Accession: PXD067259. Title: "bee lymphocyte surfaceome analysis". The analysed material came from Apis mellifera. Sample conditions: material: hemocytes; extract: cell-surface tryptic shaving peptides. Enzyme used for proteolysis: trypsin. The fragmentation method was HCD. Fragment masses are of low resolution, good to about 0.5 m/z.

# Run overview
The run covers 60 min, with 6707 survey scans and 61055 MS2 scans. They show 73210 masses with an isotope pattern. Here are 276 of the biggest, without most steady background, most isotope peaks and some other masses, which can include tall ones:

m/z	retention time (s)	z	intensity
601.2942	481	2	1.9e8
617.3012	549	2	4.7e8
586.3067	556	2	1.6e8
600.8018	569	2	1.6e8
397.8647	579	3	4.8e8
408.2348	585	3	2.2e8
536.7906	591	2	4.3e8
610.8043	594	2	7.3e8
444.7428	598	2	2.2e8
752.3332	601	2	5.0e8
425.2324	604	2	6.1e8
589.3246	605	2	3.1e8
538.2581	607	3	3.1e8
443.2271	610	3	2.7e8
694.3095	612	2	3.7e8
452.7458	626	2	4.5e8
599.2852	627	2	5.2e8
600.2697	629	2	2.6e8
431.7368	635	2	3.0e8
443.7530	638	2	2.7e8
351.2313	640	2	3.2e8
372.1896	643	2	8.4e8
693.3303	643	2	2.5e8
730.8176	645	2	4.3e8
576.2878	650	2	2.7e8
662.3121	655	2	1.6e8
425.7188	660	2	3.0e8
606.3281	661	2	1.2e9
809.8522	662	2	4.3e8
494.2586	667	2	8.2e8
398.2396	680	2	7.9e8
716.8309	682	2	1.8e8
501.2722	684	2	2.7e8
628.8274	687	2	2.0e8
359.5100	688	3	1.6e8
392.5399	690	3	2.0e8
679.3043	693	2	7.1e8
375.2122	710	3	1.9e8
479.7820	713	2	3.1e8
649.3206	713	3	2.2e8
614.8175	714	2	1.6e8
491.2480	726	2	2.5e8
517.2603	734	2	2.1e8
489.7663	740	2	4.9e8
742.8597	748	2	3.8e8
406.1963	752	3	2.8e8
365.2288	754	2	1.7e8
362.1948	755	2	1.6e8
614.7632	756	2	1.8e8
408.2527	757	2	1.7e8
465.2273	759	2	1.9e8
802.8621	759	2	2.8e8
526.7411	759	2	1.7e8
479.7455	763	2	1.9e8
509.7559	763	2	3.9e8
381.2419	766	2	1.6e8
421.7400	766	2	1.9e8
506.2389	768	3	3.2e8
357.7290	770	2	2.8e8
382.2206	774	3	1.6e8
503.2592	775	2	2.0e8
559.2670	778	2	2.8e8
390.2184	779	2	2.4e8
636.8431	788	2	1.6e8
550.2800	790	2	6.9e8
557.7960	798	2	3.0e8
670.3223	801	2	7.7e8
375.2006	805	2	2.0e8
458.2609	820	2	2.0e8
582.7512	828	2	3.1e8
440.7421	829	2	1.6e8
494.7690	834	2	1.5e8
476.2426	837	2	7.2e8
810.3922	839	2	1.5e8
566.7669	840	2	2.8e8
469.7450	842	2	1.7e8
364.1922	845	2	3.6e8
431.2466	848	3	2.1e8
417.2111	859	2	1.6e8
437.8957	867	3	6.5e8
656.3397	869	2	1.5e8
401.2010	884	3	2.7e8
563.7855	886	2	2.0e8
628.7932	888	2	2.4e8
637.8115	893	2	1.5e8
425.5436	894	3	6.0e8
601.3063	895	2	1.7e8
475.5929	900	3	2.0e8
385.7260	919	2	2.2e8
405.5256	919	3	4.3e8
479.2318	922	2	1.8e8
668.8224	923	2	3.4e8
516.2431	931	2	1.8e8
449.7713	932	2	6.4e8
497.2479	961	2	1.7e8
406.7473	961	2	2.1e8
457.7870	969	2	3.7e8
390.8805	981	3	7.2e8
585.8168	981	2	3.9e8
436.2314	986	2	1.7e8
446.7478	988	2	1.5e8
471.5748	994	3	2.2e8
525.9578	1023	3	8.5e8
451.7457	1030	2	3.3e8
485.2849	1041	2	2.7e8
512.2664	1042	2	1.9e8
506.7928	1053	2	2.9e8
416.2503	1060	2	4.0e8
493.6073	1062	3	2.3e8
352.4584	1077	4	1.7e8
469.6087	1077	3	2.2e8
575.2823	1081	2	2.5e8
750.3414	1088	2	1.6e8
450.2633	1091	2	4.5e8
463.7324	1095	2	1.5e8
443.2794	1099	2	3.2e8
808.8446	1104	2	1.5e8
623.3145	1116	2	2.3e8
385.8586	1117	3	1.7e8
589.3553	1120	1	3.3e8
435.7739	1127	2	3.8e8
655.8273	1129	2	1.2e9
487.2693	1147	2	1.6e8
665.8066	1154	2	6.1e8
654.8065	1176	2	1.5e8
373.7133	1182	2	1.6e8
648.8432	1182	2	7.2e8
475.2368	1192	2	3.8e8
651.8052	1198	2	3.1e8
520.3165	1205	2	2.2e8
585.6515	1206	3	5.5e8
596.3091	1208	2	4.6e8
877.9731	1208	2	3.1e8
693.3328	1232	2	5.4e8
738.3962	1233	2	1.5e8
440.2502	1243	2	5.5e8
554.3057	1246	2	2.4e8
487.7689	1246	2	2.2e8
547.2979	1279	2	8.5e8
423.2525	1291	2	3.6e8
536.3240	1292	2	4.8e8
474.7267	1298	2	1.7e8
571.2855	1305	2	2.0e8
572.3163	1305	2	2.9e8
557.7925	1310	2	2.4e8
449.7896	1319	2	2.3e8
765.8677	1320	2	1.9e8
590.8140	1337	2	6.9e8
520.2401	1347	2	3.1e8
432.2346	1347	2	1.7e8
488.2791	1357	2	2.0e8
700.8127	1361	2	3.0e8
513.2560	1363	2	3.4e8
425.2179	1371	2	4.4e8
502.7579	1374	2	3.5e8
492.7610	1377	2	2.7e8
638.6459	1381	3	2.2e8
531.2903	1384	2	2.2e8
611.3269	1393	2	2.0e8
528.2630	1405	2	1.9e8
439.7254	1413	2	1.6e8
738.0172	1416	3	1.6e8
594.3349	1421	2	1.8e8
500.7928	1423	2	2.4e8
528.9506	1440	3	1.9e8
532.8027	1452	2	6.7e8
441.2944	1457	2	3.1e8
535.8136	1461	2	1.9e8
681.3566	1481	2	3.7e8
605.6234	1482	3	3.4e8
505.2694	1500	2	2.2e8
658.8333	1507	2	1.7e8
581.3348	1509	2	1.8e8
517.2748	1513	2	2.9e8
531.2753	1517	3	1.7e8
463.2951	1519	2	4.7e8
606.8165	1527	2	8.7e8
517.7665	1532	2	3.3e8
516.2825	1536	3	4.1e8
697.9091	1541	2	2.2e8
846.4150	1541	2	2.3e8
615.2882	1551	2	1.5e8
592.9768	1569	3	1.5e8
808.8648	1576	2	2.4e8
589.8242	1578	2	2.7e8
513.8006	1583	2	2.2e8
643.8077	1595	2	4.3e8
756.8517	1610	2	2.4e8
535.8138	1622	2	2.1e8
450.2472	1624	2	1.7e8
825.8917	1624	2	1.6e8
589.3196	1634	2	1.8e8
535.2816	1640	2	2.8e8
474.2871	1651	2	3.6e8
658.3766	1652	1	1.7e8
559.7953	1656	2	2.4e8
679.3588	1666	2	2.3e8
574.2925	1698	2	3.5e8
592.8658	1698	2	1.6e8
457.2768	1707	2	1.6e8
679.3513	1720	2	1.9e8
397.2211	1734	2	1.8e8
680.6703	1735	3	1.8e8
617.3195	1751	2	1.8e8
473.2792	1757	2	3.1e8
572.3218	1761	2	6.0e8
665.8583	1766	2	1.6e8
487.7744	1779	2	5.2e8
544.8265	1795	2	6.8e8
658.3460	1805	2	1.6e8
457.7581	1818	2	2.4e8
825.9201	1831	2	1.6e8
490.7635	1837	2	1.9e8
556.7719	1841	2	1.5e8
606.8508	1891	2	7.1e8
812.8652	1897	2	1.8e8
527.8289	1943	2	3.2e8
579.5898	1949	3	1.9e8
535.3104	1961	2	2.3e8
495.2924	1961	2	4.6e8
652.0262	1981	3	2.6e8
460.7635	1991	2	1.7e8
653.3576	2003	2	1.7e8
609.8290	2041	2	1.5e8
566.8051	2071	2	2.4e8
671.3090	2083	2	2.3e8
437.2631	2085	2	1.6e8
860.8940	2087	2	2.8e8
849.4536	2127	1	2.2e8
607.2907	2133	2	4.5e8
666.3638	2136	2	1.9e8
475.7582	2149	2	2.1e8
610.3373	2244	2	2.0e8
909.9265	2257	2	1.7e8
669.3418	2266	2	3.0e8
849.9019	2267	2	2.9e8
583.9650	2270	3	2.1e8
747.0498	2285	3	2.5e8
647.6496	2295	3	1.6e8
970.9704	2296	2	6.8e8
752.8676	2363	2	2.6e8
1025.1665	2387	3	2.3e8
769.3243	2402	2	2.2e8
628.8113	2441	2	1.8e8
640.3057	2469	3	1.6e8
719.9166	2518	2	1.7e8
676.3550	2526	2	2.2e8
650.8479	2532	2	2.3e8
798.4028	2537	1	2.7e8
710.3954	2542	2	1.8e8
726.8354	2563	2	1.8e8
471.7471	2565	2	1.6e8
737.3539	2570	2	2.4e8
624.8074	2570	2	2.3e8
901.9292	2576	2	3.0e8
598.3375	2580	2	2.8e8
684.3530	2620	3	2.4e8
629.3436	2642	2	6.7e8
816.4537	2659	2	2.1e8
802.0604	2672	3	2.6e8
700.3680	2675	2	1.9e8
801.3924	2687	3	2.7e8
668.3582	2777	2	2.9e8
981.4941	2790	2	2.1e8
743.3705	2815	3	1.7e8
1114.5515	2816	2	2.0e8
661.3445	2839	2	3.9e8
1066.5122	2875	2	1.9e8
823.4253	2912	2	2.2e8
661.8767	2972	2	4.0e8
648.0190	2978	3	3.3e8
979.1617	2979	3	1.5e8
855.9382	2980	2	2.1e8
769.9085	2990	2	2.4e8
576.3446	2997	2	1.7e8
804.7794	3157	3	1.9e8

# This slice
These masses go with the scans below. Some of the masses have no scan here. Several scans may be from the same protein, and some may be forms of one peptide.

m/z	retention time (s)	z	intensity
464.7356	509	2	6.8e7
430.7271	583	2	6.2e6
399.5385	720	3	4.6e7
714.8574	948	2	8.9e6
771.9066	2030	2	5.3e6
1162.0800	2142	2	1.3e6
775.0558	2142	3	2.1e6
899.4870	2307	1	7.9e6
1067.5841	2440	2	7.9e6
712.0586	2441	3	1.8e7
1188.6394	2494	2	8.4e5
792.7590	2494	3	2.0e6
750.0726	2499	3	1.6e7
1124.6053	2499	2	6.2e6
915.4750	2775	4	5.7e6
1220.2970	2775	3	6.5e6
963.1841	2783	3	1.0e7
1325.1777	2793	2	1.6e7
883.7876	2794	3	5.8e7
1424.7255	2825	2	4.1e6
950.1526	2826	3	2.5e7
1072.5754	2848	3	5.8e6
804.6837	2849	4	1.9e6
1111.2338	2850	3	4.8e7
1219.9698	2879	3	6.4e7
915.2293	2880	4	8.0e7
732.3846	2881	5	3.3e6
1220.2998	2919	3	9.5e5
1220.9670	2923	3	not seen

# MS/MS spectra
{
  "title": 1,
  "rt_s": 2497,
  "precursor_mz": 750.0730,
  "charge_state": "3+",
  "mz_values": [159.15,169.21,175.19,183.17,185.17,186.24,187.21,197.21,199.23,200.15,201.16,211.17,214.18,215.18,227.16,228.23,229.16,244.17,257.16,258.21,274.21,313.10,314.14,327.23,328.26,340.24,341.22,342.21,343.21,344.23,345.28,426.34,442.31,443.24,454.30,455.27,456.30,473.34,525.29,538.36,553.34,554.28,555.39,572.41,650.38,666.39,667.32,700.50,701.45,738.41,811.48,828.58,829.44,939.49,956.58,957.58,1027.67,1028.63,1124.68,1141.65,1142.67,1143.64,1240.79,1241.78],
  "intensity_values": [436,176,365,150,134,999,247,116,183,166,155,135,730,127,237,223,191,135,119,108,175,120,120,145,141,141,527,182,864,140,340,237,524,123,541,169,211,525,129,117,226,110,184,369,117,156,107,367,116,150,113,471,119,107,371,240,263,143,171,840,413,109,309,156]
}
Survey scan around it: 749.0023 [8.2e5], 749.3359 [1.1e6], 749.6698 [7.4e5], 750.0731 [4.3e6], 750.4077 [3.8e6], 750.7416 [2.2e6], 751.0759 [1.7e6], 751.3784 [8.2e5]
Leading candidate: NVEVLPENLVNAQQQVQAVR
How sure: 0.99
Close rivals: nothing close
Source protein: Hexamerin 110 (Hex110, A0A7M6UMR7)
Marked peaks: 175.19 -> y1, 186.24 -> a2, 197.21 -> b2-17, 214.18 -> b2, 274.21 -> y2, 327.23 -> y3-18, 343.21 -> b3, 345.28 -> y3, 442.31 -> b4, 443.24 -> b4 M+1, 456.30 -> y4-17, 473.34 -> y4, 538.36 -> b5-17, 555.39 -> b5, 572.41 -> y5, 700.50 -> y6, 701.45 -> y6 M+1, 811.48 -> y7-17, 828.58 -> y7, 829.44 -> y7 M+1, 956.58 -> y8, 957.58 -> y8 M+1, 1027.67 -> y9, 1028.63 -> y9 M+1, 1124.68 -> y10-17, 1141.65 -> y10, 1142.67 -> y10 M+1, 1240.79 -> y11, 1241.78 -> y11 M+1

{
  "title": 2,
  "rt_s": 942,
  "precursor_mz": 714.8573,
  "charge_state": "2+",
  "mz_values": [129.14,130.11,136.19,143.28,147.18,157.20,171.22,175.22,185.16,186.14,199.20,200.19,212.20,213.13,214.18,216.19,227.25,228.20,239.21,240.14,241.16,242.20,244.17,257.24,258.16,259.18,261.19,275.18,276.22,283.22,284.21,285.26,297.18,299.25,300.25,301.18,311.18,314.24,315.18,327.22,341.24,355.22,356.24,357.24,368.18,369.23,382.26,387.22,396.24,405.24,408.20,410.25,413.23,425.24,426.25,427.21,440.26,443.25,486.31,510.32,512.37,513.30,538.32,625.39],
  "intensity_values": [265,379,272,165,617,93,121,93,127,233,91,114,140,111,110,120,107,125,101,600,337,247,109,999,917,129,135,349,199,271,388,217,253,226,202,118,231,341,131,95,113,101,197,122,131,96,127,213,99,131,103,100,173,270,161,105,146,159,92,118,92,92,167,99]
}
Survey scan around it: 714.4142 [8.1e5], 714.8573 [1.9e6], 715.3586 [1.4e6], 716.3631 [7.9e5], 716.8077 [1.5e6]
Leading candidate: EQGQISQVGGGIQQ
How sure: 0.60
Close rivals: nothing close
Source protein: Hexamerin 110 (Hex110, A0A7M6UMR7), if the peptide is right
Marked peaks: 147.18 -> y1, 240.14 -> b2-18, 257.24 -> y2-18, 275.18 -> y2, 297.18 -> b3-18, 425.24 -> b4-18, 443.25 -> b4, 538.32 -> b5-18, 625.39 -> b6-18

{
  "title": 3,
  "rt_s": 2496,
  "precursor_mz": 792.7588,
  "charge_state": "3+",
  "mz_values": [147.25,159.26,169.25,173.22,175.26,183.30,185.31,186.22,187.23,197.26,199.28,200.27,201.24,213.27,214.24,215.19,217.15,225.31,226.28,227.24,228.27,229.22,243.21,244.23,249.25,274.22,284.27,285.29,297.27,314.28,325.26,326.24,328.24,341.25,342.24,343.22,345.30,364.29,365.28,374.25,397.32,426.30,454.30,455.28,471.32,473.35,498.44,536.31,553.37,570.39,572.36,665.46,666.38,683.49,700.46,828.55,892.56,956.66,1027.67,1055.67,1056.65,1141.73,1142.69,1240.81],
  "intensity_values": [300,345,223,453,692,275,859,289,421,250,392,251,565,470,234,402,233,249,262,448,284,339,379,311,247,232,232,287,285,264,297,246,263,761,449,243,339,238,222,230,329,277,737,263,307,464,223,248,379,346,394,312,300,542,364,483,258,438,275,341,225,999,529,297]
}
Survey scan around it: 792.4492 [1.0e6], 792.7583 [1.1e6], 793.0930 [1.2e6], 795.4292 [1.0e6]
Compared with scan 1, this peptide measures about 128.06 Da heavier. Shared peaks include that scan's y4, y5, y6, y7, y8, y9, y10 and y11. Shifted by that mass: scan 1's b3 to 471.32 (b4 here), b4 to 570.39 (b5 here), b5 to 683.49 (b6 here).
Leading candidate: QNVEVLPENLVNAQQQVQAVR
How sure: 0.99
Close rivals: nothing close
Source protein: Hexamerin 110 (Hex110, A0A7M6UMR7)
Marked peaks: 173.22 -> y3^2, 175.26 -> y1, 215.19 -> a2, 243.21 -> b2, 274.22 -> y2, 314.28 -> a3, 325.26 -> b3-17, 328.24 -> y3-17, 345.30 -> y3, 454.30 -> b4-17, 455.28 -> b4-17 M+1, 471.32 -> b4, 473.35 -> y4, 553.37 -> b5-17, 570.39 -> b5, 572.36 -> y5, 665.46 -> b6-18, 683.49 -> b6, 700.46 -> y6, 828.55 -> y7, 892.56 -> b8-17, 956.66 -> y8, 1027.67 -> y9, 1141.73 -> y10, 1142.69 -> y10 M+1, 1240.81 -> y11

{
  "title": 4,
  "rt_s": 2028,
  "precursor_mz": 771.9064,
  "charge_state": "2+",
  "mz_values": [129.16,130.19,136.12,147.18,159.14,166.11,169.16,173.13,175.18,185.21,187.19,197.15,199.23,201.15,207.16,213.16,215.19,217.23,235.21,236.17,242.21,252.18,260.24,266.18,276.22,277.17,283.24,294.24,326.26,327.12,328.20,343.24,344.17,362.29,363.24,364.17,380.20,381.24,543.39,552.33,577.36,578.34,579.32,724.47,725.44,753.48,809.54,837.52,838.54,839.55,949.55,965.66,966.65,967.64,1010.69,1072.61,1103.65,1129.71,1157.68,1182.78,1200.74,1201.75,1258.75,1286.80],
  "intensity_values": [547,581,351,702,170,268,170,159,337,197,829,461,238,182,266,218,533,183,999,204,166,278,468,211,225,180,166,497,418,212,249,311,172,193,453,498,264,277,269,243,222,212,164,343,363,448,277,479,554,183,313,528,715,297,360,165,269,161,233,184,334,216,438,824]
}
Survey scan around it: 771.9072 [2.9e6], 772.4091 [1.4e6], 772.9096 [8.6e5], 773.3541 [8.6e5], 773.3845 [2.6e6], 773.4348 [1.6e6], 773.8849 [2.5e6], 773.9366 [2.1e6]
Leading candidate: ITEPHQIFSFPAR
How sure: 0.99
Close rivals: nothing close
Source protein: Hexamerin 110 (Hex110, A0A7M6UMR7)
Marked peaks: 175.18 -> y1, 187.19 -> a2, 197.15 -> b2-18, 215.19 -> b2, 326.26 -> b3-18, 343.24 -> y3, 577.36 -> y5, 578.34 -> b5, 724.47 -> y6, 837.52 -> y7, 949.55 -> b8-17, 965.66 -> y8, 966.65 -> b8, 967.64 -> b8 M+1, 1182.78 -> y10-17 or b10-18, 1200.74 -> b10, 1201.75 -> b10 M+1

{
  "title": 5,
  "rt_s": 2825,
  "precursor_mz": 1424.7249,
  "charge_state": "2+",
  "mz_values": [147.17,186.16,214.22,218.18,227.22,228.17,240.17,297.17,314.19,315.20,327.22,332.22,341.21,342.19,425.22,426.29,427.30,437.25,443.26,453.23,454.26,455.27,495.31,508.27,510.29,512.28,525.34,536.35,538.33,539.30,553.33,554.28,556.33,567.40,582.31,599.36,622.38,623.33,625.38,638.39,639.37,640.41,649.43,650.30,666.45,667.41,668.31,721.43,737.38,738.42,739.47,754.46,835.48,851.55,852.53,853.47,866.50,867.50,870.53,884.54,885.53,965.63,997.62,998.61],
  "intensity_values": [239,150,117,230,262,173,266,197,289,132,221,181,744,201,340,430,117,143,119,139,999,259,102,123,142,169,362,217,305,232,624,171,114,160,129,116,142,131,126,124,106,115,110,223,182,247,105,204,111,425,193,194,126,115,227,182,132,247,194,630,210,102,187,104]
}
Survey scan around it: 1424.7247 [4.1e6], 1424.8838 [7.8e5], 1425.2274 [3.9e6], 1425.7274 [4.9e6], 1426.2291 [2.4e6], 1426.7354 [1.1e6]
Leading candidate: EQGQISQVGGGIQQNVEVLPENLVNAQ
How sure: 0.90
Close rivals: nothing close
Source protein: Hexamerin 110 (Hex110, A0A7M6UMR7)
Marked peaks: 147.17 -> y1, 218.18 -> y2, 240.17 -> b2-18, 297.17 -> b3-18, 314.19 -> y3-18, 332.22 -> y3, 425.22 -> b4-18, 426.29 -> b4-17, 427.30 -> b4-17 M+1, 443.26 -> b4, 538.33 -> b5-18, 556.33 -> b5, 625.38 -> b6-18, 640.41 -> y6-18, 754.46 -> b7-17, 852.53 -> b8-18, 866.50 -> y8-18, 867.50 -> y8-17, 870.53 -> b8, 884.54 -> y8, 885.53 -> y8 M+1, 997.62 -> y9, 998.61 -> y9 M+1

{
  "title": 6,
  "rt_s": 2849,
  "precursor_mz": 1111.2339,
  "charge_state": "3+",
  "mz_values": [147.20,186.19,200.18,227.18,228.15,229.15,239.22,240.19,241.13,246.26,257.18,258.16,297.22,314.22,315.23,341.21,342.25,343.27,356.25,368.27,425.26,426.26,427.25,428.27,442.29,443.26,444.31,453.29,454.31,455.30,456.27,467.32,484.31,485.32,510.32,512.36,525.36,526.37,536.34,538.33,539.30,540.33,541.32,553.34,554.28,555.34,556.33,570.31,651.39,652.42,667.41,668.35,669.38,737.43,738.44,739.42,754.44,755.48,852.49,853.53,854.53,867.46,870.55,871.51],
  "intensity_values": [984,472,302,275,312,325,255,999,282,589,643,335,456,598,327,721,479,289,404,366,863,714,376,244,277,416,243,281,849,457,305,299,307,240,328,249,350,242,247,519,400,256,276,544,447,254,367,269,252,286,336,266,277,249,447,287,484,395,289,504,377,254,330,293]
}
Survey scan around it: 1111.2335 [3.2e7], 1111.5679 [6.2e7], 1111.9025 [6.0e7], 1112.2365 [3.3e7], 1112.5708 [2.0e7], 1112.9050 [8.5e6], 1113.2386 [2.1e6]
Relative to scan 5, this peptide measures about 483.24 Da heavier. Recurring here: that scan's b4, b5, b8 and y1.
Leading candidate: EQGQISQVGGGIQQNVEVLPENLVNAQQQVQ
How sure: 0.60
Close rivals: nothing close
Source protein: Hexamerin 110 (Hex110, A0A7M6UMR7), if the peptide is right
Marked peaks: 147.20 -> y1, 246.26 -> y2, 356.25 -> y3-18, 443.26 -> b4, 484.31 -> y4-18, 556.33 -> b5, 852.49 -> b8-18, 870.55 -> b8

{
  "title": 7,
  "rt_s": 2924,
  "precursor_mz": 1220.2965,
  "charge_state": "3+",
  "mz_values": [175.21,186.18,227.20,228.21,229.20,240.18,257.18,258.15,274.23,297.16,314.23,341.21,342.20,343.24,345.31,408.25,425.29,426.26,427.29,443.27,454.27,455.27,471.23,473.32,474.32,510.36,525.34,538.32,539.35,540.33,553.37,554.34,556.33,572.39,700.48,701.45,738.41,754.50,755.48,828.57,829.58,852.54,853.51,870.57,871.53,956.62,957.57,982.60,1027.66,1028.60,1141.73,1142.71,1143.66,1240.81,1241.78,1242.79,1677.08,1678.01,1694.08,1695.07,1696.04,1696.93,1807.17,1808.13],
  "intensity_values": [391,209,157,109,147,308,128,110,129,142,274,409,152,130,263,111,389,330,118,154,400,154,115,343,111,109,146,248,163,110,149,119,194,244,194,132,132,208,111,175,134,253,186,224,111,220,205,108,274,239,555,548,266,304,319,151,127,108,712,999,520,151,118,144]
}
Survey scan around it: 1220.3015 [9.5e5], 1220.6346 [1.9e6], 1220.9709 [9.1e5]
Leading candidate: EQGQISQVGGGIQQNVEVLPENLVN[+0.9840]AQQQVQAVR
How sure: 0.25
Close rivals: EQGQISQVGGGIQQNVEVLPEN[+0.9840]LVNAQQQVQAVR [0.25]; EQGQISQVGGGIQQN[+0.9840]VEVLPENLVNAQQQVQAVR [0.10]; EQGQISQVGGGIQQNVEVLPENLVNAQ[+0.9840]QQVQAVR [0.10]
Source protein: Hexamerin 110 (Hex110, A0A7M6UMR7), if the peptide is right
Marked peaks, taking the likeliest candidate: 175.21 -> y1, 240.18 -> b2-18, 257.18 -> y2-17, 274.23 -> y2, 297.16 -> b3-18, 345.31 -> y3, 425.29 -> b4-18, 443.27 -> b4, 473.32 -> y4, 474.32 -> y4 M+1, 538.32 -> b5-18, 556.33 -> b5, 572.39 -> y5, 700.48 -> y6, 828.57 -> y7, 852.54 -> b8-18, 870.57 -> b8, 871.53 -> b8 M+1, 956.62 -> y8, 1027.66 -> y9, 1142.71 -> y10, 1143.66 -> y10 M+1, 1241.78 -> y11, 1242.79 -> y11 M+1, 1695.07 -> y15, 1696.04 -> y15 M+1, 1808.13 -> y16

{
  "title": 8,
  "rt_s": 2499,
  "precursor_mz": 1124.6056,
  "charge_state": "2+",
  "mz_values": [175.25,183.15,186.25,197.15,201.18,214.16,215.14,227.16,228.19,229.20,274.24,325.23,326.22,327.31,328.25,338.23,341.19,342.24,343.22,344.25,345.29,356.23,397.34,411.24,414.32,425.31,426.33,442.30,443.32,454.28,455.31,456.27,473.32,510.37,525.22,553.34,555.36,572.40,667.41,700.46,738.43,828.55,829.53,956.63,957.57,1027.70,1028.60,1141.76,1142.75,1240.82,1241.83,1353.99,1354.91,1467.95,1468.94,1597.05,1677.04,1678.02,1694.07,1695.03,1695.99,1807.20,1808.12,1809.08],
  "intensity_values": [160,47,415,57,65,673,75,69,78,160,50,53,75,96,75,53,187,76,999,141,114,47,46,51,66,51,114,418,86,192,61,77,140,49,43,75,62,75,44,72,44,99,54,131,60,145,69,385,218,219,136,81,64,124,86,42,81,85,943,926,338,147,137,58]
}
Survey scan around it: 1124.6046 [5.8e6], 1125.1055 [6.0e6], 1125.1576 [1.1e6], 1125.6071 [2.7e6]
The same neutral mass as scan 1, at another charge and at about the same time. Shared peaks include that scan's y4, y5, y6, y7, y8, y9, y10 and y11.
Leading candidate: NVEVLPENLVNAQQQVQAVR
How sure: 0.99
Close rivals: nothing close
Source protein: Hexamerin 110 (Hex110, A0A7M6UMR7)
Marked peaks: 175.25 -> y1, 186.25 -> a2, 197.15 -> b2-17, 214.16 -> b2, 274.24 -> y2, 325.23 -> b3-18, 326.22 -> b3-17, 327.31 -> y3-18, 343.22 -> b3, 345.29 -> y3, 414.32 -> a4, 425.31 -> b4-17, 442.30 -> b4, 443.32 -> b4 M+1, 456.27 -> y4-17, 473.32 -> y4, 572.40 -> y5, 700.46 -> y6, 828.55 -> y7, 829.53 -> y7 M+1, 956.63 -> y8, 957.57 -> y8 M+1, 1027.70 -> y9, 1028.60 -> y9 M+1, 1141.76 -> y10, 1142.75 -> y10 M+1, 1240.82 -> y11, 1241.83 -> y11 M+1, 1353.99 -> y12, 1354.91 -> y12 M+1, 1467.95 -> y13, 1468.94 -> y13 M+1, 1597.05 -> y14, 1677.04 -> b15, 1678.02 -> b15 M+1, 1694.07 -> y15, 1695.03 -> y15 M+1, 1807.20 -> y16, 1808.12 -> y16 M+1

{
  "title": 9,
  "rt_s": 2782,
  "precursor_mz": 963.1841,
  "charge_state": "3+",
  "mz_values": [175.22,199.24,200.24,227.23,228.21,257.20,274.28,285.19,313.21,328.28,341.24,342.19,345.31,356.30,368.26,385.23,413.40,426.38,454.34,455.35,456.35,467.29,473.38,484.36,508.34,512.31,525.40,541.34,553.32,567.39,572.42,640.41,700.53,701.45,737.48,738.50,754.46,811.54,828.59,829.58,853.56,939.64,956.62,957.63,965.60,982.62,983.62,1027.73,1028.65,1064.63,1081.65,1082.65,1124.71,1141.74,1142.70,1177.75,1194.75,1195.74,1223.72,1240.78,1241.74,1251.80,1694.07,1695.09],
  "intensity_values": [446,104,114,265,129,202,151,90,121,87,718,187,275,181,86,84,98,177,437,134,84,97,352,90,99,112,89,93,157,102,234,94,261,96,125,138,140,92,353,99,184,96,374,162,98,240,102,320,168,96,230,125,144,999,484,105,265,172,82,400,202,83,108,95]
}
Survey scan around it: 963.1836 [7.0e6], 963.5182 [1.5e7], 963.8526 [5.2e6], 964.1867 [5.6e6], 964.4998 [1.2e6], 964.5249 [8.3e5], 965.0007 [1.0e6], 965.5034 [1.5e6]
Against scan 3, this peptide measures about 511.28 Da heavier. The peaks in common include that scan's y4, y5, y6, y7, y8, y9, y10 and y11. Shifted by that mass: scan 3's b2 to 754.46 (b8 here), b4 to 982.62 (b10 here), b5 to 1081.65 (b11 here), b6 to 1194.75 (b12 here).
Leading candidate: VGGGIQQNVEVLPENLVNAQQQVQAVR
How sure: 0.99
Close rivals: nothing close
Source protein: Hexamerin 110 (Hex110, A0A7M6UMR7)
Marked peaks: 175.22 -> y1, 274.28 -> y2, 328.28 -> y3-17, 345.31 -> y3, 356.30 -> a5, 473.38 -> y4, 484.36 -> a6, 512.31 -> b6, 541.34 -> b11^2, 572.42 -> y5, 640.41 -> b7, 700.53 -> y6, 701.45 -> y6 M+1, 737.48 -> b8-17, 754.46 -> b8, 811.54 -> y7-17, 828.59 -> y7, 829.58 -> y7 M+1, 853.56 -> b9, 939.64 -> y8-17, 956.62 -> y8, 957.63 -> y8 M+1, 965.60 -> b10-17, 982.62 -> b10, 983.62 -> b10 M+1, 1027.73 -> y9, 1028.65 -> y9 M+1, 1064.63 -> b11-17, 1081.65 -> b11, 1082.65 -> b11 M+1, 1124.71 -> y20^2 or y10-17, 1141.74 -> y10, 1142.70 -> y10 M+1, 1177.75 -> b12-17, 1194.75 -> b12, 1195.74 -> b12 M+1, 1223.72 -> y11-17, 1240.78 -> y11, 1241.74 -> y11 M+1, 1694.07 -> y15, 1695.09 -> y15 M+1

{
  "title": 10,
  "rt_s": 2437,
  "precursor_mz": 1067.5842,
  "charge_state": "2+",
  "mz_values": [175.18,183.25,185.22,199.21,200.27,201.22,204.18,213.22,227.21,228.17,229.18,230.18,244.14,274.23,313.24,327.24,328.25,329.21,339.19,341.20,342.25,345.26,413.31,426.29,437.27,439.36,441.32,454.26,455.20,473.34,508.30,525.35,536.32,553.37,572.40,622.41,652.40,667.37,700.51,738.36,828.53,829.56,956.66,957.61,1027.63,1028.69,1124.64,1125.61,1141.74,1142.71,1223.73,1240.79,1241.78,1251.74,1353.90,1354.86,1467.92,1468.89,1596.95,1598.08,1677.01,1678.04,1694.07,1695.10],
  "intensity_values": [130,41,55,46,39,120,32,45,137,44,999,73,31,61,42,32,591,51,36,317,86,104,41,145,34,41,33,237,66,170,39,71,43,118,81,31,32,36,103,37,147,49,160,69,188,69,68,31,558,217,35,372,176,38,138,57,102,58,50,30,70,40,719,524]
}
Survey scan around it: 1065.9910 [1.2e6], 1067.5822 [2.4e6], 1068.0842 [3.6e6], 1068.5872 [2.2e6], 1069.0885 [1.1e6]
Compared with scan 8, this peptide measures about 114.04 Da lighter. Shared peaks include that scan's y8, y9, y10, y11, y12, y13, y14 and y15. Moved by the same mass: scan 8's b3 to 229.18 (b2 here), b4 to 328.25 (b3 here).
Leading candidate: VEVLPENLVNAQQQVQAVR
How sure: 0.99
Close rivals: nothing close
Source protein: Hexamerin 110 (Hex110, A0A7M6UMR7)
Marked peaks: 175.18 -> y1, 201.22 -> a2, 229.18 -> b2, 274.23 -> y2, 327.24 -> y3-18, 328.25 -> b3, 345.26 -> y3, 413.31 -> a4, 441.32 -> b4, 473.34 -> y4, 572.40 -> y5, 667.37 -> b6, 700.51 -> y6, 828.53 -> y7, 829.56 -> y7 M+1, 956.66 -> y8, 957.61 -> y8 M+1, 1027.63 -> y9, 1028.69 -> y9 M+1, 1124.64 -> y10-17, 1125.61 -> y10-17 M+1, 1141.74 -> y10, 1142.71 -> y10 M+1, 1223.73 -> y11-17, 1240.79 -> y11, 1241.78 -> y11 M+1, 1353.90 -> y12, 1354.86 -> y12 M+1, 1467.92 -> y13, 1468.89 -> y13 M+1, 1596.95 -> y14, 1598.08 -> y14 M+1, 1677.01 -> y15-17, 1678.04 -> y15-17 M+1, 1694.07 -> y15, 1695.10 -> y15 M+1

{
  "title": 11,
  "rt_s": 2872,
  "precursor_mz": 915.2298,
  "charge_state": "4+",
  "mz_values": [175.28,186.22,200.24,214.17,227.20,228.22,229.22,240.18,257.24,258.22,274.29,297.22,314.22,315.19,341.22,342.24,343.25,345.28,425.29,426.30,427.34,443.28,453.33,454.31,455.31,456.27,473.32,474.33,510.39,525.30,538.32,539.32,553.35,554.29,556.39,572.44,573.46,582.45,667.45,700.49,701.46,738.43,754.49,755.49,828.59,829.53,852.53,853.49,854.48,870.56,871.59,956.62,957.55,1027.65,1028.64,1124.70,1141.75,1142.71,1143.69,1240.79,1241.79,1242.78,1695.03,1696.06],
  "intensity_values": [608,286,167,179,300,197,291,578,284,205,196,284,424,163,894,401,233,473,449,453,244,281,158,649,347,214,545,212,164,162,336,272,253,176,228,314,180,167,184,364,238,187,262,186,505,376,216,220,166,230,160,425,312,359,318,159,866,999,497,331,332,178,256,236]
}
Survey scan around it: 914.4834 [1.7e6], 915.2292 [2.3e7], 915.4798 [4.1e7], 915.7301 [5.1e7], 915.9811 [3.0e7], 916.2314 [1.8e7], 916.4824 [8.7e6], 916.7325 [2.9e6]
Compared with scan 9, the neutral mass is about 770.36 Da heavier. Shared peaks include that scan's y4, y5, y6, y7, y8, y9, y10 and y11.
Leading candidate: EQGQISQVGGGIQQNVEVLPENLVNAQQQVQAVR
How sure: 0.99
Close rivals: nothing close
Source protein: Hexamerin 110 (Hex110, A0A7M6UMR7)
Marked peaks: 175.28 -> y1, 240.18 -> b2-18, 257.24 -> y2-17, 274.29 -> y2, 297.22 -> b3-18, 345.28 -> y3, 425.29 -> b4-18, 443.28 -> b4, 473.32 -> y4, 474.33 -> y4 M+1, 538.32 -> b5-18, 556.39 -> b5, 572.44 -> y5, 700.49 -> y6, 754.49 -> b7-17, 828.59 -> y7, 852.53 -> b8-18, 853.49 -> b8-17, 870.56 -> b8, 871.59 -> b8 M+1, 956.62 -> y8, 957.55 -> y8 M+1, 1027.65 -> y9, 1124.70 -> y20^2 or y10-17, 1141.75 -> y10, 1240.79 -> y11

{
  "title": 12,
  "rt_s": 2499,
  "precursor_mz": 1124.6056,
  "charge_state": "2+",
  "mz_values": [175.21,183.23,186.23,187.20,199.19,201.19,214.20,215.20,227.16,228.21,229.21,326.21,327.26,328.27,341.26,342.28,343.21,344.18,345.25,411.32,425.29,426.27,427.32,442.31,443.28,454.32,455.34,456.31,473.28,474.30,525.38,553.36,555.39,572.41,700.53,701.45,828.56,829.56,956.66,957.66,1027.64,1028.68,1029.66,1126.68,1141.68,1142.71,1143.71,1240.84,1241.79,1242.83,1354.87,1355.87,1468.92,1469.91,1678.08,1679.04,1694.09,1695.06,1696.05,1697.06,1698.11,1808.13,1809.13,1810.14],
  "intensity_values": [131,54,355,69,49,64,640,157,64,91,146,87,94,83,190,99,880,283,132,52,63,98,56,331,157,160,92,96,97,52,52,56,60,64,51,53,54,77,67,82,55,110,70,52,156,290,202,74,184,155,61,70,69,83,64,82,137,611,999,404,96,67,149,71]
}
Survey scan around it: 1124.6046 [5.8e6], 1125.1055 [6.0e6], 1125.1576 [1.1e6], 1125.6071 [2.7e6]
The same precursor as scan 8 and at about the same time. The peaks in common include scan 8's y5, y6, y7, y8, y9, y10, y11 and y15.
Leading candidate: NVEVLPENLVNAQQQVQAVR
How sure: 0.99
Close rivals: nothing close
Source protein: Hexamerin 110 (Hex110, A0A7M6UMR7)
Marked peaks: 175.21 -> y1, 186.23 -> a2, 214.20 -> b2, 326.21 -> b3-17, 327.26 -> y3-18, 343.21 -> b3, 345.25 -> y3, 425.29 -> b4-17, 442.31 -> b4, 456.31 -> y4-17, 473.28 -> y4, 572.41 -> y5, 700.53 -> y6, 828.56 -> y7, 956.66 -> y8, 1027.64 -> y9, 1141.68 -> y10, 1240.84 -> y11, 1694.09 -> y15

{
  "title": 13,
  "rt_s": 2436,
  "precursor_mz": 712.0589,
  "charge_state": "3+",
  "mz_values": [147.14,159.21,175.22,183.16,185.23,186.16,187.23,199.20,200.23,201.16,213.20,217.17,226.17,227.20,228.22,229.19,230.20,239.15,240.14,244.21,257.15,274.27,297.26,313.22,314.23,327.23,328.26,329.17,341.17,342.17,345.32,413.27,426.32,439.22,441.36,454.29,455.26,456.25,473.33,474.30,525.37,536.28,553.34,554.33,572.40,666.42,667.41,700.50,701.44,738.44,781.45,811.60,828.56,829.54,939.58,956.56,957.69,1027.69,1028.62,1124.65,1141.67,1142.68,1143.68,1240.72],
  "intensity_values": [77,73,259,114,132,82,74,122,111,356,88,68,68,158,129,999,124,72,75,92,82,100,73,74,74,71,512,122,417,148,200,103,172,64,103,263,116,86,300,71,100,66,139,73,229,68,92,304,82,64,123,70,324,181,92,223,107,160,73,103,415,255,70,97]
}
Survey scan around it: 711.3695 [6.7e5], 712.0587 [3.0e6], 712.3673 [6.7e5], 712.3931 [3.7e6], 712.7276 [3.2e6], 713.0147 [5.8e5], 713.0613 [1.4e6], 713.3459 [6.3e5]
The same neutral mass as scan 10, in a different charge state and at about the same time. The peaks in common include scan 10's y4, y5, y6, y7, y8, y9, y10 and y11.
Leading candidate: VEVLPENLVNAQQQVQAVR
How sure: 0.99
Close rivals: nothing close
Source protein: Hexamerin 110 (Hex110, A0A7M6UMR7)
Marked peaks: 175.22 -> y1, 201.16 -> a2, 229.19 -> b2, 257.15 -> y2-17, 274.27 -> y2, 327.23 -> y3-18, 328.26 -> b3, 345.32 -> y3, 441.36 -> b4, 473.33 -> y4, 474.30 -> y4 M+1, 572.40 -> y5, 667.41 -> b6, 700.50 -> y6, 701.44 -> y6 M+1, 781.45 -> b7, 811.60 -> y7-17, 828.56 -> y7, 829.54 -> y7 M+1, 939.58 -> y8-17, 956.56 -> y8, 957.69 -> y8 M+1, 1027.69 -> y9, 1028.62 -> y9 M+1, 1124.65 -> y10-17, 1141.67 -> y10, 1142.68 -> y10 M+1, 1240.72 -> y11

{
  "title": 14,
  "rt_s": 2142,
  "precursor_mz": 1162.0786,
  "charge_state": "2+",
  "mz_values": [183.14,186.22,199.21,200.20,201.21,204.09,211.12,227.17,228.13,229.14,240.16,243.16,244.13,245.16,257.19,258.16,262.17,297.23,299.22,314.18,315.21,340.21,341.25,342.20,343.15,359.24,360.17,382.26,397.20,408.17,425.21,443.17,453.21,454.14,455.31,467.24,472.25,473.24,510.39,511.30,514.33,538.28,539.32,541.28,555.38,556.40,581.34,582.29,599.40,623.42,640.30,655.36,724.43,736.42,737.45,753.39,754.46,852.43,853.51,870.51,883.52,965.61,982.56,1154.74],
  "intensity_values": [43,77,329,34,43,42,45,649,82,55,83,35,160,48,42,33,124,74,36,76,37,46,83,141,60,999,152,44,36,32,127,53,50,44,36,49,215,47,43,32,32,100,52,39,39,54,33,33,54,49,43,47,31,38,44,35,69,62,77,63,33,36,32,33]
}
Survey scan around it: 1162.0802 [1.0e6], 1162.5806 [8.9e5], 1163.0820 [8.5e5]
Compared with scan 5, the neutral mass is about 525.29 Da lighter. Recurring here: scan 5's b4, b5 and b8. Shifted by that mass: scan 5's y8 to 359.24 (y3 here), y9 to 472.25 (y4 here).
Leading candidate: EQGQISQVGGGIQQNVEVLPEN
How sure: 0.90
Close rivals: nothing close
Source protein: Hexamerin 110 (Hex110, A0A7M6UMR7)
Marked peaks: 240.16 -> b2-18, 244.13 -> y2-18, 258.16 -> b2, 262.17 -> y2, 297.23 -> b3-18, 315.21 -> b3, 341.25 -> y3-18, 342.20 -> y3-17, 359.24 -> y3, 360.17 -> y3 M+1, 425.21 -> b4-18, 443.17 -> b4, 472.25 -> y4, 473.24 -> y4 M+1, 538.28 -> b5-18, 556.40 -> b5, 753.39 -> b7-18, 754.46 -> b7-17, 852.43 -> b8-18, 853.51 -> b8-17, 870.51 -> b8, 1154.74 -> b12

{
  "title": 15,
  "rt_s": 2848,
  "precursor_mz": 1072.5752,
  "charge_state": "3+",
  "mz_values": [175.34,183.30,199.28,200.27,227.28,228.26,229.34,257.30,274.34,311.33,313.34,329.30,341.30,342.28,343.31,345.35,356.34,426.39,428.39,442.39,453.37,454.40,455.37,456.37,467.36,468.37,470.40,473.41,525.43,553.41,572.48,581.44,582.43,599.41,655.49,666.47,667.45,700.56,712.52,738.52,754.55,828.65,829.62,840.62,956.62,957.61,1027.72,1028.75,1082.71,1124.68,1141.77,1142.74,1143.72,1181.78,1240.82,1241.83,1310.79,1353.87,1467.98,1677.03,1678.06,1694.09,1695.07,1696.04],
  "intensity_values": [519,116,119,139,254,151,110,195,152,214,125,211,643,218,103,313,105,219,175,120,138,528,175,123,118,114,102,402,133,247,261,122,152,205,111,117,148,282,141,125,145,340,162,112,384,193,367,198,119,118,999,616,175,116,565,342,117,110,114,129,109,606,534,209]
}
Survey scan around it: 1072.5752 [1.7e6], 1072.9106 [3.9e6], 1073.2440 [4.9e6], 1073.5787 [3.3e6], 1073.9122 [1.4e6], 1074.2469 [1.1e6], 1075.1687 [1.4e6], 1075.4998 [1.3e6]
Against scan 9, this peptide measures about 328.17 Da heavier. Recurring here: that scan's y5, y6, y7, y8, y9, y10, y11 and y15. Shifted by that mass: that scan's b6 to 840.62 (b9 here), b8 to 1082.71 (b11 here), b9 to 1181.78 (b12 here), b10 to 1310.79 (b13 here).
Leading candidate: ISQVGGGIQQNVEVLPENLVNAQQQVQAVR
How sure: 0.99
Close rivals: nothing close
Source protein: Hexamerin 110 (Hex110, A0A7M6UMR7)
Marked peaks: 175.34 -> y1, 183.30 -> b2-18, 257.30 -> y2-17, 274.34 -> y2, 311.33 -> b3-18, 329.30 -> b3, 345.35 -> y3, 428.39 -> b4, 467.36 -> b5-18, 473.41 -> y4, 525.43 -> b6-17, 572.48 -> y5, 581.44 -> b7-18, 582.43 -> b7-17, 599.41 -> b7, 700.56 -> y6, 712.52 -> b8, 828.65 -> y7, 829.62 -> y7 M+1, 840.62 -> b9, 956.62 -> y8, 957.61 -> y8 M+1, 1027.72 -> y9, 1028.75 -> y9 M+1, 1082.71 -> b11, 1124.68 -> y10-17 or y20^2, 1141.77 -> y10, 1142.74 -> y10 M+1, 1181.78 -> b12, 1240.82 -> y11, 1241.83 -> y11 M+1, 1310.79 -> b13, 1353.87 -> y12, 1467.98 -> y13, 1677.03 -> y15-17, 1678.06 -> y15-17 M+1, 1694.09 -> y15, 1695.07 -> y15 M+1

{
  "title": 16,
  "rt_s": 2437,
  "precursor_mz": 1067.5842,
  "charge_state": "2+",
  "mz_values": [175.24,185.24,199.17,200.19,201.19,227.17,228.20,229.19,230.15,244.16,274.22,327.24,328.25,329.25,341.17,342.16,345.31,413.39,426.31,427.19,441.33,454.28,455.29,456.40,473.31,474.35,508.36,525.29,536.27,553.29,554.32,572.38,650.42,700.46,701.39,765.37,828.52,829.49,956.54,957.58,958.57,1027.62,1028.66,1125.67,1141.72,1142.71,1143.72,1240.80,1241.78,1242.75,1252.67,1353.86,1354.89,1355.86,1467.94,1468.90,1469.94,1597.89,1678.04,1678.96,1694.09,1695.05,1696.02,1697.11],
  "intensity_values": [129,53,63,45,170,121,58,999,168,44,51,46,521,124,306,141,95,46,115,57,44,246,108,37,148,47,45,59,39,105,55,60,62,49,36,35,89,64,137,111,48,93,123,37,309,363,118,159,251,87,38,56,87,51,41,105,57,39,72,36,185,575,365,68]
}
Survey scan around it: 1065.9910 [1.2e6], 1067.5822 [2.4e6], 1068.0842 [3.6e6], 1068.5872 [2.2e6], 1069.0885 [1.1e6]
The same precursor as scan 10 and at about the same time. The peaks in common include that scan's y7, y8, y9, y10, y11, y12, y13 and y15.
Leading candidate: VEVLPENLVNAQQQVQAVR
How sure: 0.99
Close rivals: nothing close
Source protein: Hexamerin 110 (Hex110, A0A7M6UMR7)
Marked peaks: 175.24 -> y1, 201.19 -> a2, 229.19 -> b2, 274.22 -> y2, 327.24 -> y3-18, 328.25 -> b3, 345.31 -> y3, 413.39 -> a4, 441.33 -> b4, 473.31 -> y4, 474.35 -> y4 M+1, 572.38 -> y5, 650.42 -> b6-17, 700.46 -> y6, 828.52 -> y7, 956.54 -> y8, 1027.62 -> y9, 1141.72 -> y10, 1240.80 -> y11, 1353.86 -> y12, 1467.94 -> y13, 1694.09 -> y15

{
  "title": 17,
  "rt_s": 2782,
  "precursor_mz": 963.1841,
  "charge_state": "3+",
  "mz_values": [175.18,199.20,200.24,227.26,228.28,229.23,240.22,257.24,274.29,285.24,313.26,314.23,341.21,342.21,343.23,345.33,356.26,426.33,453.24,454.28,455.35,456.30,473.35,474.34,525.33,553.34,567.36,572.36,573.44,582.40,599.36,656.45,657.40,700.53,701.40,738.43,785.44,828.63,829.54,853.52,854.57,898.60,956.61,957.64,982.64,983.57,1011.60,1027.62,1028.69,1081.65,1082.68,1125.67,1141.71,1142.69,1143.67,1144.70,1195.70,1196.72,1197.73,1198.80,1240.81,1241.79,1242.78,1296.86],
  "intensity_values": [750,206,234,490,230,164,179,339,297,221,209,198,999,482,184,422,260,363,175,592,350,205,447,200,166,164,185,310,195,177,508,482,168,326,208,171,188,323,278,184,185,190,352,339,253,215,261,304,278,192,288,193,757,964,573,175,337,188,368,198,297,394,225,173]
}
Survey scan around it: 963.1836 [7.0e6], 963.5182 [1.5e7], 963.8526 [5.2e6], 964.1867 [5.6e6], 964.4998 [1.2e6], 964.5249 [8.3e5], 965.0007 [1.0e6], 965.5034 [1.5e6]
The same precursor as scan 9 and at about the same time. The peaks in common include that scan's y4, y5, y6, y7, y8, y9, y10 and y11.
Leading candidate: VGGGIQQNVEVLPENLVNAQQQVQAVR
How sure: 0.99
Close rivals: nothing close
Source protein: Hexamerin 110 (Hex110, A0A7M6UMR7)
Marked peaks: 175.18 -> y1, 274.29 -> y2, 345.33 -> y3, 473.35 -> y4, 572.36 -> y5, 700.53 -> y6, 828.63 -> y7, 853.52 -> b9, 956.61 -> y8, 982.64 -> b10, 1027.62 -> y9, 1081.65 -> b11, 1141.71 -> y10, 1240.81 -> y11

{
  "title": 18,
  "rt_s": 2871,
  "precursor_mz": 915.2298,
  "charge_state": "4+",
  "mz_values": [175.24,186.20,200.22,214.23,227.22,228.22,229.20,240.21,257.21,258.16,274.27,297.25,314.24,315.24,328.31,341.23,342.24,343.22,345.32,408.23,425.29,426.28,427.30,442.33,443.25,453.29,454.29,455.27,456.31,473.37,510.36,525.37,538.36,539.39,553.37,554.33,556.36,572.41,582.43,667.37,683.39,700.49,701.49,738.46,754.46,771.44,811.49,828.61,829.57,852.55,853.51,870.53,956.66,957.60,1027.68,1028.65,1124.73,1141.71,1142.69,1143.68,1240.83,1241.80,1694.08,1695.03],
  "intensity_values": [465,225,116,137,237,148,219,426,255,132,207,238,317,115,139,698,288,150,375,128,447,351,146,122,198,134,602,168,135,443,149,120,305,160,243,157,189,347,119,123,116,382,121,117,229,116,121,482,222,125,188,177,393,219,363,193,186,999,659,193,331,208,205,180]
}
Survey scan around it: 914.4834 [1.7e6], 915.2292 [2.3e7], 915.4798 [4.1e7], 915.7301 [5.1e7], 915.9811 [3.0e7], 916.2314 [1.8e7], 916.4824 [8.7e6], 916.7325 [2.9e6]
Same precursor as scan 11 and at about the same time. The peaks in common include scan 11's y4, y5, y6, y7, y8, y9, y10 and y11.
Leading candidate: EQGQISQVGGGIQQNVEVLPENLVNAQQQVQAVR
How sure: 0.99
Close rivals: nothing close
Source protein: Hexamerin 110 (Hex110, A0A7M6UMR7)
Marked peaks: 175.24 -> y1, 240.21 -> b2-18, 257.21 -> y2-17, 274.27 -> y2, 297.25 -> b3-18, 328.31 -> y3-17, 345.32 -> y3, 425.29 -> b4-18, 443.25 -> b4, 473.37 -> y4, 538.36 -> b5-18, 556.36 -> b5, 572.41 -> y5, 683.39 -> y6-17, 700.49 -> y6, 701.49 -> y6 M+1, 754.46 -> b7-17, 771.44 -> b7, 811.49 -> y7-17, 828.61 -> y7, 829.57 -> y7 M+1, 852.55 -> b8-18, 853.51 -> b8-17, 870.53 -> b8, 956.66 -> y8, 957.60 -> y8 M+1, 1027.68 -> y9, 1028.65 -> y9 M+1, 1124.73 -> y20^2, 1141.71 -> y10, 1142.69 -> y10 M+1, 1240.83 -> y11, 1241.80 -> y11 M+1, 1694.08 -> y15, 1695.03 -> y15 M+1

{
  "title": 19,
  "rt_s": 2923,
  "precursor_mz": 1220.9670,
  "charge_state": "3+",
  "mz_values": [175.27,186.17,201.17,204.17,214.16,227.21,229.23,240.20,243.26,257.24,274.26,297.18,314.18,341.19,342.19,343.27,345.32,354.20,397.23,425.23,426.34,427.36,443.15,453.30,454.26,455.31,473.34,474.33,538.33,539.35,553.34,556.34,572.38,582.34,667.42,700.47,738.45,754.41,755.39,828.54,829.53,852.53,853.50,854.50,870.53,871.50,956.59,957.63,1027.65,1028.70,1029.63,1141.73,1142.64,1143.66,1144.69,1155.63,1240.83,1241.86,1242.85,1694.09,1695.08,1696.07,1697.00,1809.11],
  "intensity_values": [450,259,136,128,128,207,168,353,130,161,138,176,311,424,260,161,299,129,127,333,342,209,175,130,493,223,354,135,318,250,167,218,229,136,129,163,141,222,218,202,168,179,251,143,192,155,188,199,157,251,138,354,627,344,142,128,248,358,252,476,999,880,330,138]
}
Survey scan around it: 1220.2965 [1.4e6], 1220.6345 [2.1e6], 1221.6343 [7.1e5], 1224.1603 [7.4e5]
Leading candidate: EQGQISQ[+0.9840]VGGGIQQNVEVLPENLVNAQQQVQAVR as its M+2 isotope
How sure: 0.35
Close rivals: EQGQISQVGGGIQQNVEVLPENLVN[+0.9840]AQQQVQAVR as its M+2 isotope [0.25]; EQGQISQVGGGIQQNVEVLPEN[+0.9840]LVNAQQQVQAVR as its M+2 isotope [0.05]; EQGQISQVGGGIQQN[+0.9840]VEVLPENLVNAQQQVQAVR as its M+2 isotope [0.05]
Source protein: Hexamerin 110 (Hex110, A0A7M6UMR7), if the peptide is right
Marked peaks, taking the likeliest candidate: 175.27 -> y1, 240.20 -> b2-18, 257.24 -> y2-17, 274.26 -> y2, 297.18 -> b3-18, 345.32 -> y3, 425.23 -> b4-18, 426.34 -> b4-17, 473.34 -> y4, 474.33 -> y4 M+1, 538.33 -> b5-18, 556.34 -> b5, 572.38 -> y5, 700.47 -> y6, 754.41 -> b7-18, 828.54 -> y7, 853.50 -> b8-18, 956.59 -> y8, 1027.65 -> y9, 1141.73 -> y10, 1155.63 -> b12, 1240.83 -> y11, 1694.09 -> y15

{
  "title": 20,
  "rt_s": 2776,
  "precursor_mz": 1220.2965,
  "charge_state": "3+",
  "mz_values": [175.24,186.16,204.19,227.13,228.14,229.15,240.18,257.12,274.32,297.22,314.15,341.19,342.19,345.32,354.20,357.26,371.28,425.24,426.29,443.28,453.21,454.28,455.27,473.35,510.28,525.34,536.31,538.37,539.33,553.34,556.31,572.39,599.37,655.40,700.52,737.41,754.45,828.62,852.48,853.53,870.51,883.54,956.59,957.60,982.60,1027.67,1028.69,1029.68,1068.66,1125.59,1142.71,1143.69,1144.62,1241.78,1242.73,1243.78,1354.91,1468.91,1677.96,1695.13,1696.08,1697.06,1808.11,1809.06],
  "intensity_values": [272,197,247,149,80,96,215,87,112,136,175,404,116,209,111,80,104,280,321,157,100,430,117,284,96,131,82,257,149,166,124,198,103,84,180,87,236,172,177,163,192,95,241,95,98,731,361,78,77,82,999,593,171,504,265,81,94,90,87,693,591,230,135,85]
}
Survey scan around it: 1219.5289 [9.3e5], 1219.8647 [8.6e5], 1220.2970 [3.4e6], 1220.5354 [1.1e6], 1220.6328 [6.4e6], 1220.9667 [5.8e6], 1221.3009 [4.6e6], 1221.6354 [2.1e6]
Against scan 11, this peptide measures about 0.98 Da heavier. The peaks in common include scan 11's y2, y3, y4, y5, y6, y7, y8 and y9.
Leading candidate: EQGQISQVGGGIQQNVEVLPENLVN[+0.9840]AQQQVQAVR
How sure: 0.95
Close rivals: nothing close
Source protein: Hexamerin 110 (Hex110, A0A7M6UMR7)
Marked peaks: 175.24 -> y1, 240.18 -> b2-18, 274.32 -> y2, 297.22 -> b3-18, 345.32 -> y3, 425.24 -> b4-18, 426.29 -> b4-17, 443.28 -> b4, 473.35 -> y4, 538.37 -> b5-18, 556.31 -> b5, 572.39 -> y5, 700.52 -> y6, 754.45 -> b7-17, 828.62 -> y7, 852.48 -> b8-18, 870.51 -> b8, 956.59 -> y8, 957.60 -> y8 M+1, 1027.67 -> y9, 1028.69 -> y9 M+1, 1125.59 -> y20^2 or y10-17, 1142.71 -> y10, 1143.69 -> y10 M+1, 1241.78 -> y11, 1242.73 -> y11 M+1, 1354.91 -> y12, 1468.91 -> y13, 1677.96 -> y15-17, 1695.13 -> y15, 1696.08 -> y15 M+1, 1808.11 -> y16, 1809.06 -> y16 M+1

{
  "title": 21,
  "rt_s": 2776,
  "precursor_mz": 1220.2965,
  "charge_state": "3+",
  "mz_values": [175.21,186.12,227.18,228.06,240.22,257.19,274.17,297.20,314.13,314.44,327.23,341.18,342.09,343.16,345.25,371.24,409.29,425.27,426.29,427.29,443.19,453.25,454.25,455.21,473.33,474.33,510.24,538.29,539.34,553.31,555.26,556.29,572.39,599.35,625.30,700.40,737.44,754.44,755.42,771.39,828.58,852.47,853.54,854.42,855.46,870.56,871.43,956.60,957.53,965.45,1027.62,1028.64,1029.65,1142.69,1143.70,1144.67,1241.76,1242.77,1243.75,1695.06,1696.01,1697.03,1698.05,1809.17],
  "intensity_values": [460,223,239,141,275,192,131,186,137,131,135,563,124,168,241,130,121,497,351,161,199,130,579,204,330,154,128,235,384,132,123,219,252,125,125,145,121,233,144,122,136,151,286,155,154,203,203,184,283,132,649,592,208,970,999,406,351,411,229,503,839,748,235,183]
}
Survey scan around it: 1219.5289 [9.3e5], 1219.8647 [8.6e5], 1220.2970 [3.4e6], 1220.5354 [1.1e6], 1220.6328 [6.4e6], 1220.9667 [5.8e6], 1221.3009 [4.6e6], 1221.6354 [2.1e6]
The same precursor as scan 20 and at about the same time. The peaks in common include scan 20's y5, y6, y7, y8, y9, y10, y11 and y15.
Leading candidate: EQGQISQVGGGIQQNVEVLPENLVN[+0.9840]AQQQVQAVR
How sure: 0.75
Close rivals: EQGQISQVGGGIQQNVEVLPENLVNAQ[+0.9840]QQVQAVR [0.15]
Source protein: Hexamerin 110 (Hex110, A0A7M6UMR7)
Marked peaks, taking the likeliest candidate: 175.21 -> y1, 240.22 -> b2-18, 257.19 -> y2-17, 274.17 -> y2, 297.20 -> b3-18, 327.23 -> y3-18, 345.25 -> y3, 425.27 -> b4-18, 443.19 -> b4, 473.33 -> y4, 538.29 -> b5-18, 539.34 -> b5-17, 556.29 -> b5, 572.39 -> y5, 625.30 -> b6-18, 700.40 -> y6, 754.44 -> b7-17, 755.42 -> b7-17 M+1, 771.39 -> b7, 828.58 -> y7, 852.47 -> b8-18, 853.54 -> b8-17, 854.42 -> b8-17 M+1, 870.56 -> b8, 956.60 -> y8, 1027.62 -> y9, 1142.69 -> y10, 1241.76 -> y11, 1695.06 -> y15

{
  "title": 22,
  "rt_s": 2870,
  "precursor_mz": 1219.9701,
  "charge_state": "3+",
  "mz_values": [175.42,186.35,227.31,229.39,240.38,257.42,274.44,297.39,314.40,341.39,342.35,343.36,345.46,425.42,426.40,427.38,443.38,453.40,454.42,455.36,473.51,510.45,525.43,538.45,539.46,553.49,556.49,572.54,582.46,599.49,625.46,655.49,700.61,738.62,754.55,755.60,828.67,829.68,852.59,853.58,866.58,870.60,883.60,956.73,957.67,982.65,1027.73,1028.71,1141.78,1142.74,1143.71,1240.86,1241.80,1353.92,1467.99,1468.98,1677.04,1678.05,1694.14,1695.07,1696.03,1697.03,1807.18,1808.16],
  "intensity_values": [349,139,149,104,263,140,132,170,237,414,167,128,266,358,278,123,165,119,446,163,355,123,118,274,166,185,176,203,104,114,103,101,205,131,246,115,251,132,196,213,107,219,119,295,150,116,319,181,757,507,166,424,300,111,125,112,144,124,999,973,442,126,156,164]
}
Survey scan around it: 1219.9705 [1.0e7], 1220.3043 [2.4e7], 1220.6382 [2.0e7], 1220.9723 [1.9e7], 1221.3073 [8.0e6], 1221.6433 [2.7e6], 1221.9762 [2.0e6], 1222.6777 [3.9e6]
Same neutral mass as scan 11, in a different charge state and at about the same time. The peaks in common include that scan's y4, y5, y6, y7, y8, y9, y10 and y11.
Leading candidate: EQGQISQVGGGIQQNVEVLPENLVNAQQQVQAVR
How sure: 0.99
Close rivals: nothing close
Source protein: Hexamerin 110 (Hex110, A0A7M6UMR7)
Marked peaks: 175.42 -> y1, 240.38 -> b2-18, 257.42 -> y2-17, 274.44 -> y2, 297.39 -> b3-18, 345.46 -> y3, 425.42 -> b4-18, 443.38 -> b4, 473.51 -> y4, 538.45 -> b5-18, 556.49 -> b5, 572.54 -> y5, 625.46 -> b6-18, 700.61 -> y6, 754.55 -> b7-17, 755.60 -> b7-17 M+1, 828.67 -> y7, 829.68 -> y7 M+1, 852.59 -> b8-18, 853.58 -> b8-17, 870.60 -> b8, 956.73 -> y8, 957.67 -> y8 M+1, 1027.73 -> y9, 1028.71 -> y9 M+1, 1141.78 -> y10, 1142.74 -> y10 M+1, 1240.86 -> y11, 1241.80 -> y11 M+1, 1353.92 -> y12, 1467.99 -> y13, 1468.98 -> y13 M+1, 1677.04 -> y15-17, 1678.05 -> y15-17 M+1, 1694.14 -> y15, 1695.07 -> y15 M+1, 1807.18 -> y16, 1808.16 -> y16 M+1

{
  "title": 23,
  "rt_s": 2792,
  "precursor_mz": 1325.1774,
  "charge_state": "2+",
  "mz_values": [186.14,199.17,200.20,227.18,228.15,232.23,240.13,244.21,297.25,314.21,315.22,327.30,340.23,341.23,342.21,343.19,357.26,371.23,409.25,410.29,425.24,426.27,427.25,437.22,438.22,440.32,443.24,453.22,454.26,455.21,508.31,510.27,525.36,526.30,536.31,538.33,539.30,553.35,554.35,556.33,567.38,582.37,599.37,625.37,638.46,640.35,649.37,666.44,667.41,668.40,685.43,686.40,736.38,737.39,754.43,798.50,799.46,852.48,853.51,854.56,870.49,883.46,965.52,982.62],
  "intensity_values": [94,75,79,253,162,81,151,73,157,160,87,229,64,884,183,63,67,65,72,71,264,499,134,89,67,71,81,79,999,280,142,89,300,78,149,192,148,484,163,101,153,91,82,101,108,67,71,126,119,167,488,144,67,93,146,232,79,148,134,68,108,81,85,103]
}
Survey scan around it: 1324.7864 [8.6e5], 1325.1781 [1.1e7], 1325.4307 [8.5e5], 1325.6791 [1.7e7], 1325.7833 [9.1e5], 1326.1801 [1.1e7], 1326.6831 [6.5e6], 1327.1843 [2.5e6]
Relative to scan 5, this peptide measures about 199.09 Da lighter. Recurring here: that scan's b4, b5 and b8. Shifted by that mass: that scan's y8 to 685.43 (y6 here), y9 to 798.50 (y7 here).
Leading candidate: EQGQISQVGGGIQQNVEVLPENLVN
How sure: 0.90
Close rivals: nothing close
Source protein: Hexamerin 110 (Hex110, A0A7M6UMR7)
Marked peaks: 232.23 -> y2, 240.13 -> b2-18, 297.25 -> b3-18, 327.30 -> y3-18, 425.24 -> b4-18, 426.27 -> b4-17, 427.25 -> b4-17 M+1, 443.24 -> b4, 538.33 -> b5-18, 556.33 -> b5, 625.37 -> b6-18, 668.40 -> y6-17, 685.43 -> y6, 686.40 -> y6 M+1, 754.43 -> b7-17, 798.50 -> y7, 799.46 -> y7 M+1, 852.48 -> b8-18, 870.49 -> b8

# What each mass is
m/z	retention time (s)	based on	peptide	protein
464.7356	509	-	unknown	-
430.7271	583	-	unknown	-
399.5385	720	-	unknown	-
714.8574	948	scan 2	EQGQISQVGGGIQQ (uncertain)	Hex110, if the peptide is right
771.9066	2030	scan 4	ITEPHQIFSFPAR	Hex110
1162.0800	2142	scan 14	EQGQISQVGGGIQQNVEVLPEN	Hex110
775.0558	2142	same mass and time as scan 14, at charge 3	EQGQISQVGGGIQQNVEVLPEN	Hex110
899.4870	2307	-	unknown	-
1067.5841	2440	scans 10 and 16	VEVLPENLVNAQQQVQAVR	Hex110
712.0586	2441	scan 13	VEVLPENLVNAQQQVQAVR	Hex110
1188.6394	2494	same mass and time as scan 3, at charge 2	QNVEVLPENLVNAQQQVQAVR	Hex110
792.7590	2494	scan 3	QNVEVLPENLVNAQQQVQAVR	Hex110
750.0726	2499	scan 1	NVEVLPENLVNAQQQVQAVR	Hex110
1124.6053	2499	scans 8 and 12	NVEVLPENLVNAQQQVQAVR	Hex110
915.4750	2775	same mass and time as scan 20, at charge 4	EQGQISQVGGGIQQNVEVLPENLVN[+0.9840]AQQQVQAVR	Hex110
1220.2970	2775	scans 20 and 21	EQGQISQVGGGIQQNVEVLPENLVN[+0.9840]AQQQVQAVR	Hex110
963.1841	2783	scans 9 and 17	VGGGIQQNVEVLPENLVNAQQQVQAVR	Hex110
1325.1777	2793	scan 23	EQGQISQVGGGIQQNVEVLPENLVN	Hex110
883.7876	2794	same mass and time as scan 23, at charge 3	EQGQISQVGGGIQQNVEVLPENLVN	Hex110
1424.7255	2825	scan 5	EQGQISQVGGGIQQNVEVLPENLVNAQ	Hex110
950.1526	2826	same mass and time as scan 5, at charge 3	EQGQISQVGGGIQQNVEVLPENLVNAQ	Hex110
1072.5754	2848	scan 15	ISQVGGGIQQNVEVLPENLVNAQQQVQAVR	Hex110
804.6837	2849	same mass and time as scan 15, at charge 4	ISQVGGGIQQNVEVLPENLVNAQQQVQAVR	Hex110
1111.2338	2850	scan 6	EQGQISQVGGGIQQNVEVLPENLVNAQQQVQ (uncertain)	Hex110, if the peptide is right
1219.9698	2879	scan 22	EQGQISQVGGGIQQNVEVLPENLVNAQQQVQAVR	Hex110
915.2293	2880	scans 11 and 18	EQGQISQVGGGIQQNVEVLPENLVNAQQQVQAVR	Hex110
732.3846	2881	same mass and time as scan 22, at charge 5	EQGQISQVGGGIQQNVEVLPENLVNAQQQVQAVR	Hex110
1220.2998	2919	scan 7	EQGQISQVGGGIQQNVEVLPENLVN[+0.9840]AQQQVQAVR (only a guess)	Hex110, if the peptide is right
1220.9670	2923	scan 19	EQGQISQ[+0.9840]VGGGIQQNVEVLPENLVNAQQQVQAVR as its M+2 isotope (only a guess)	Hex110, if the peptide is right

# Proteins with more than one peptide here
- Scans 1, 3, 4, 5, 8, 9, 10, 11, 12, 13, 14, 15, 16, 17, 18, 20, 21, 22 and 23: 10 peptides of Hexamerin 110 (Hex110, A0A7M6UMR7). These scans cover residues 612-624 and 682-715 of its 1010 residues. Scans 2, 6, 7 and 19 may belong here too.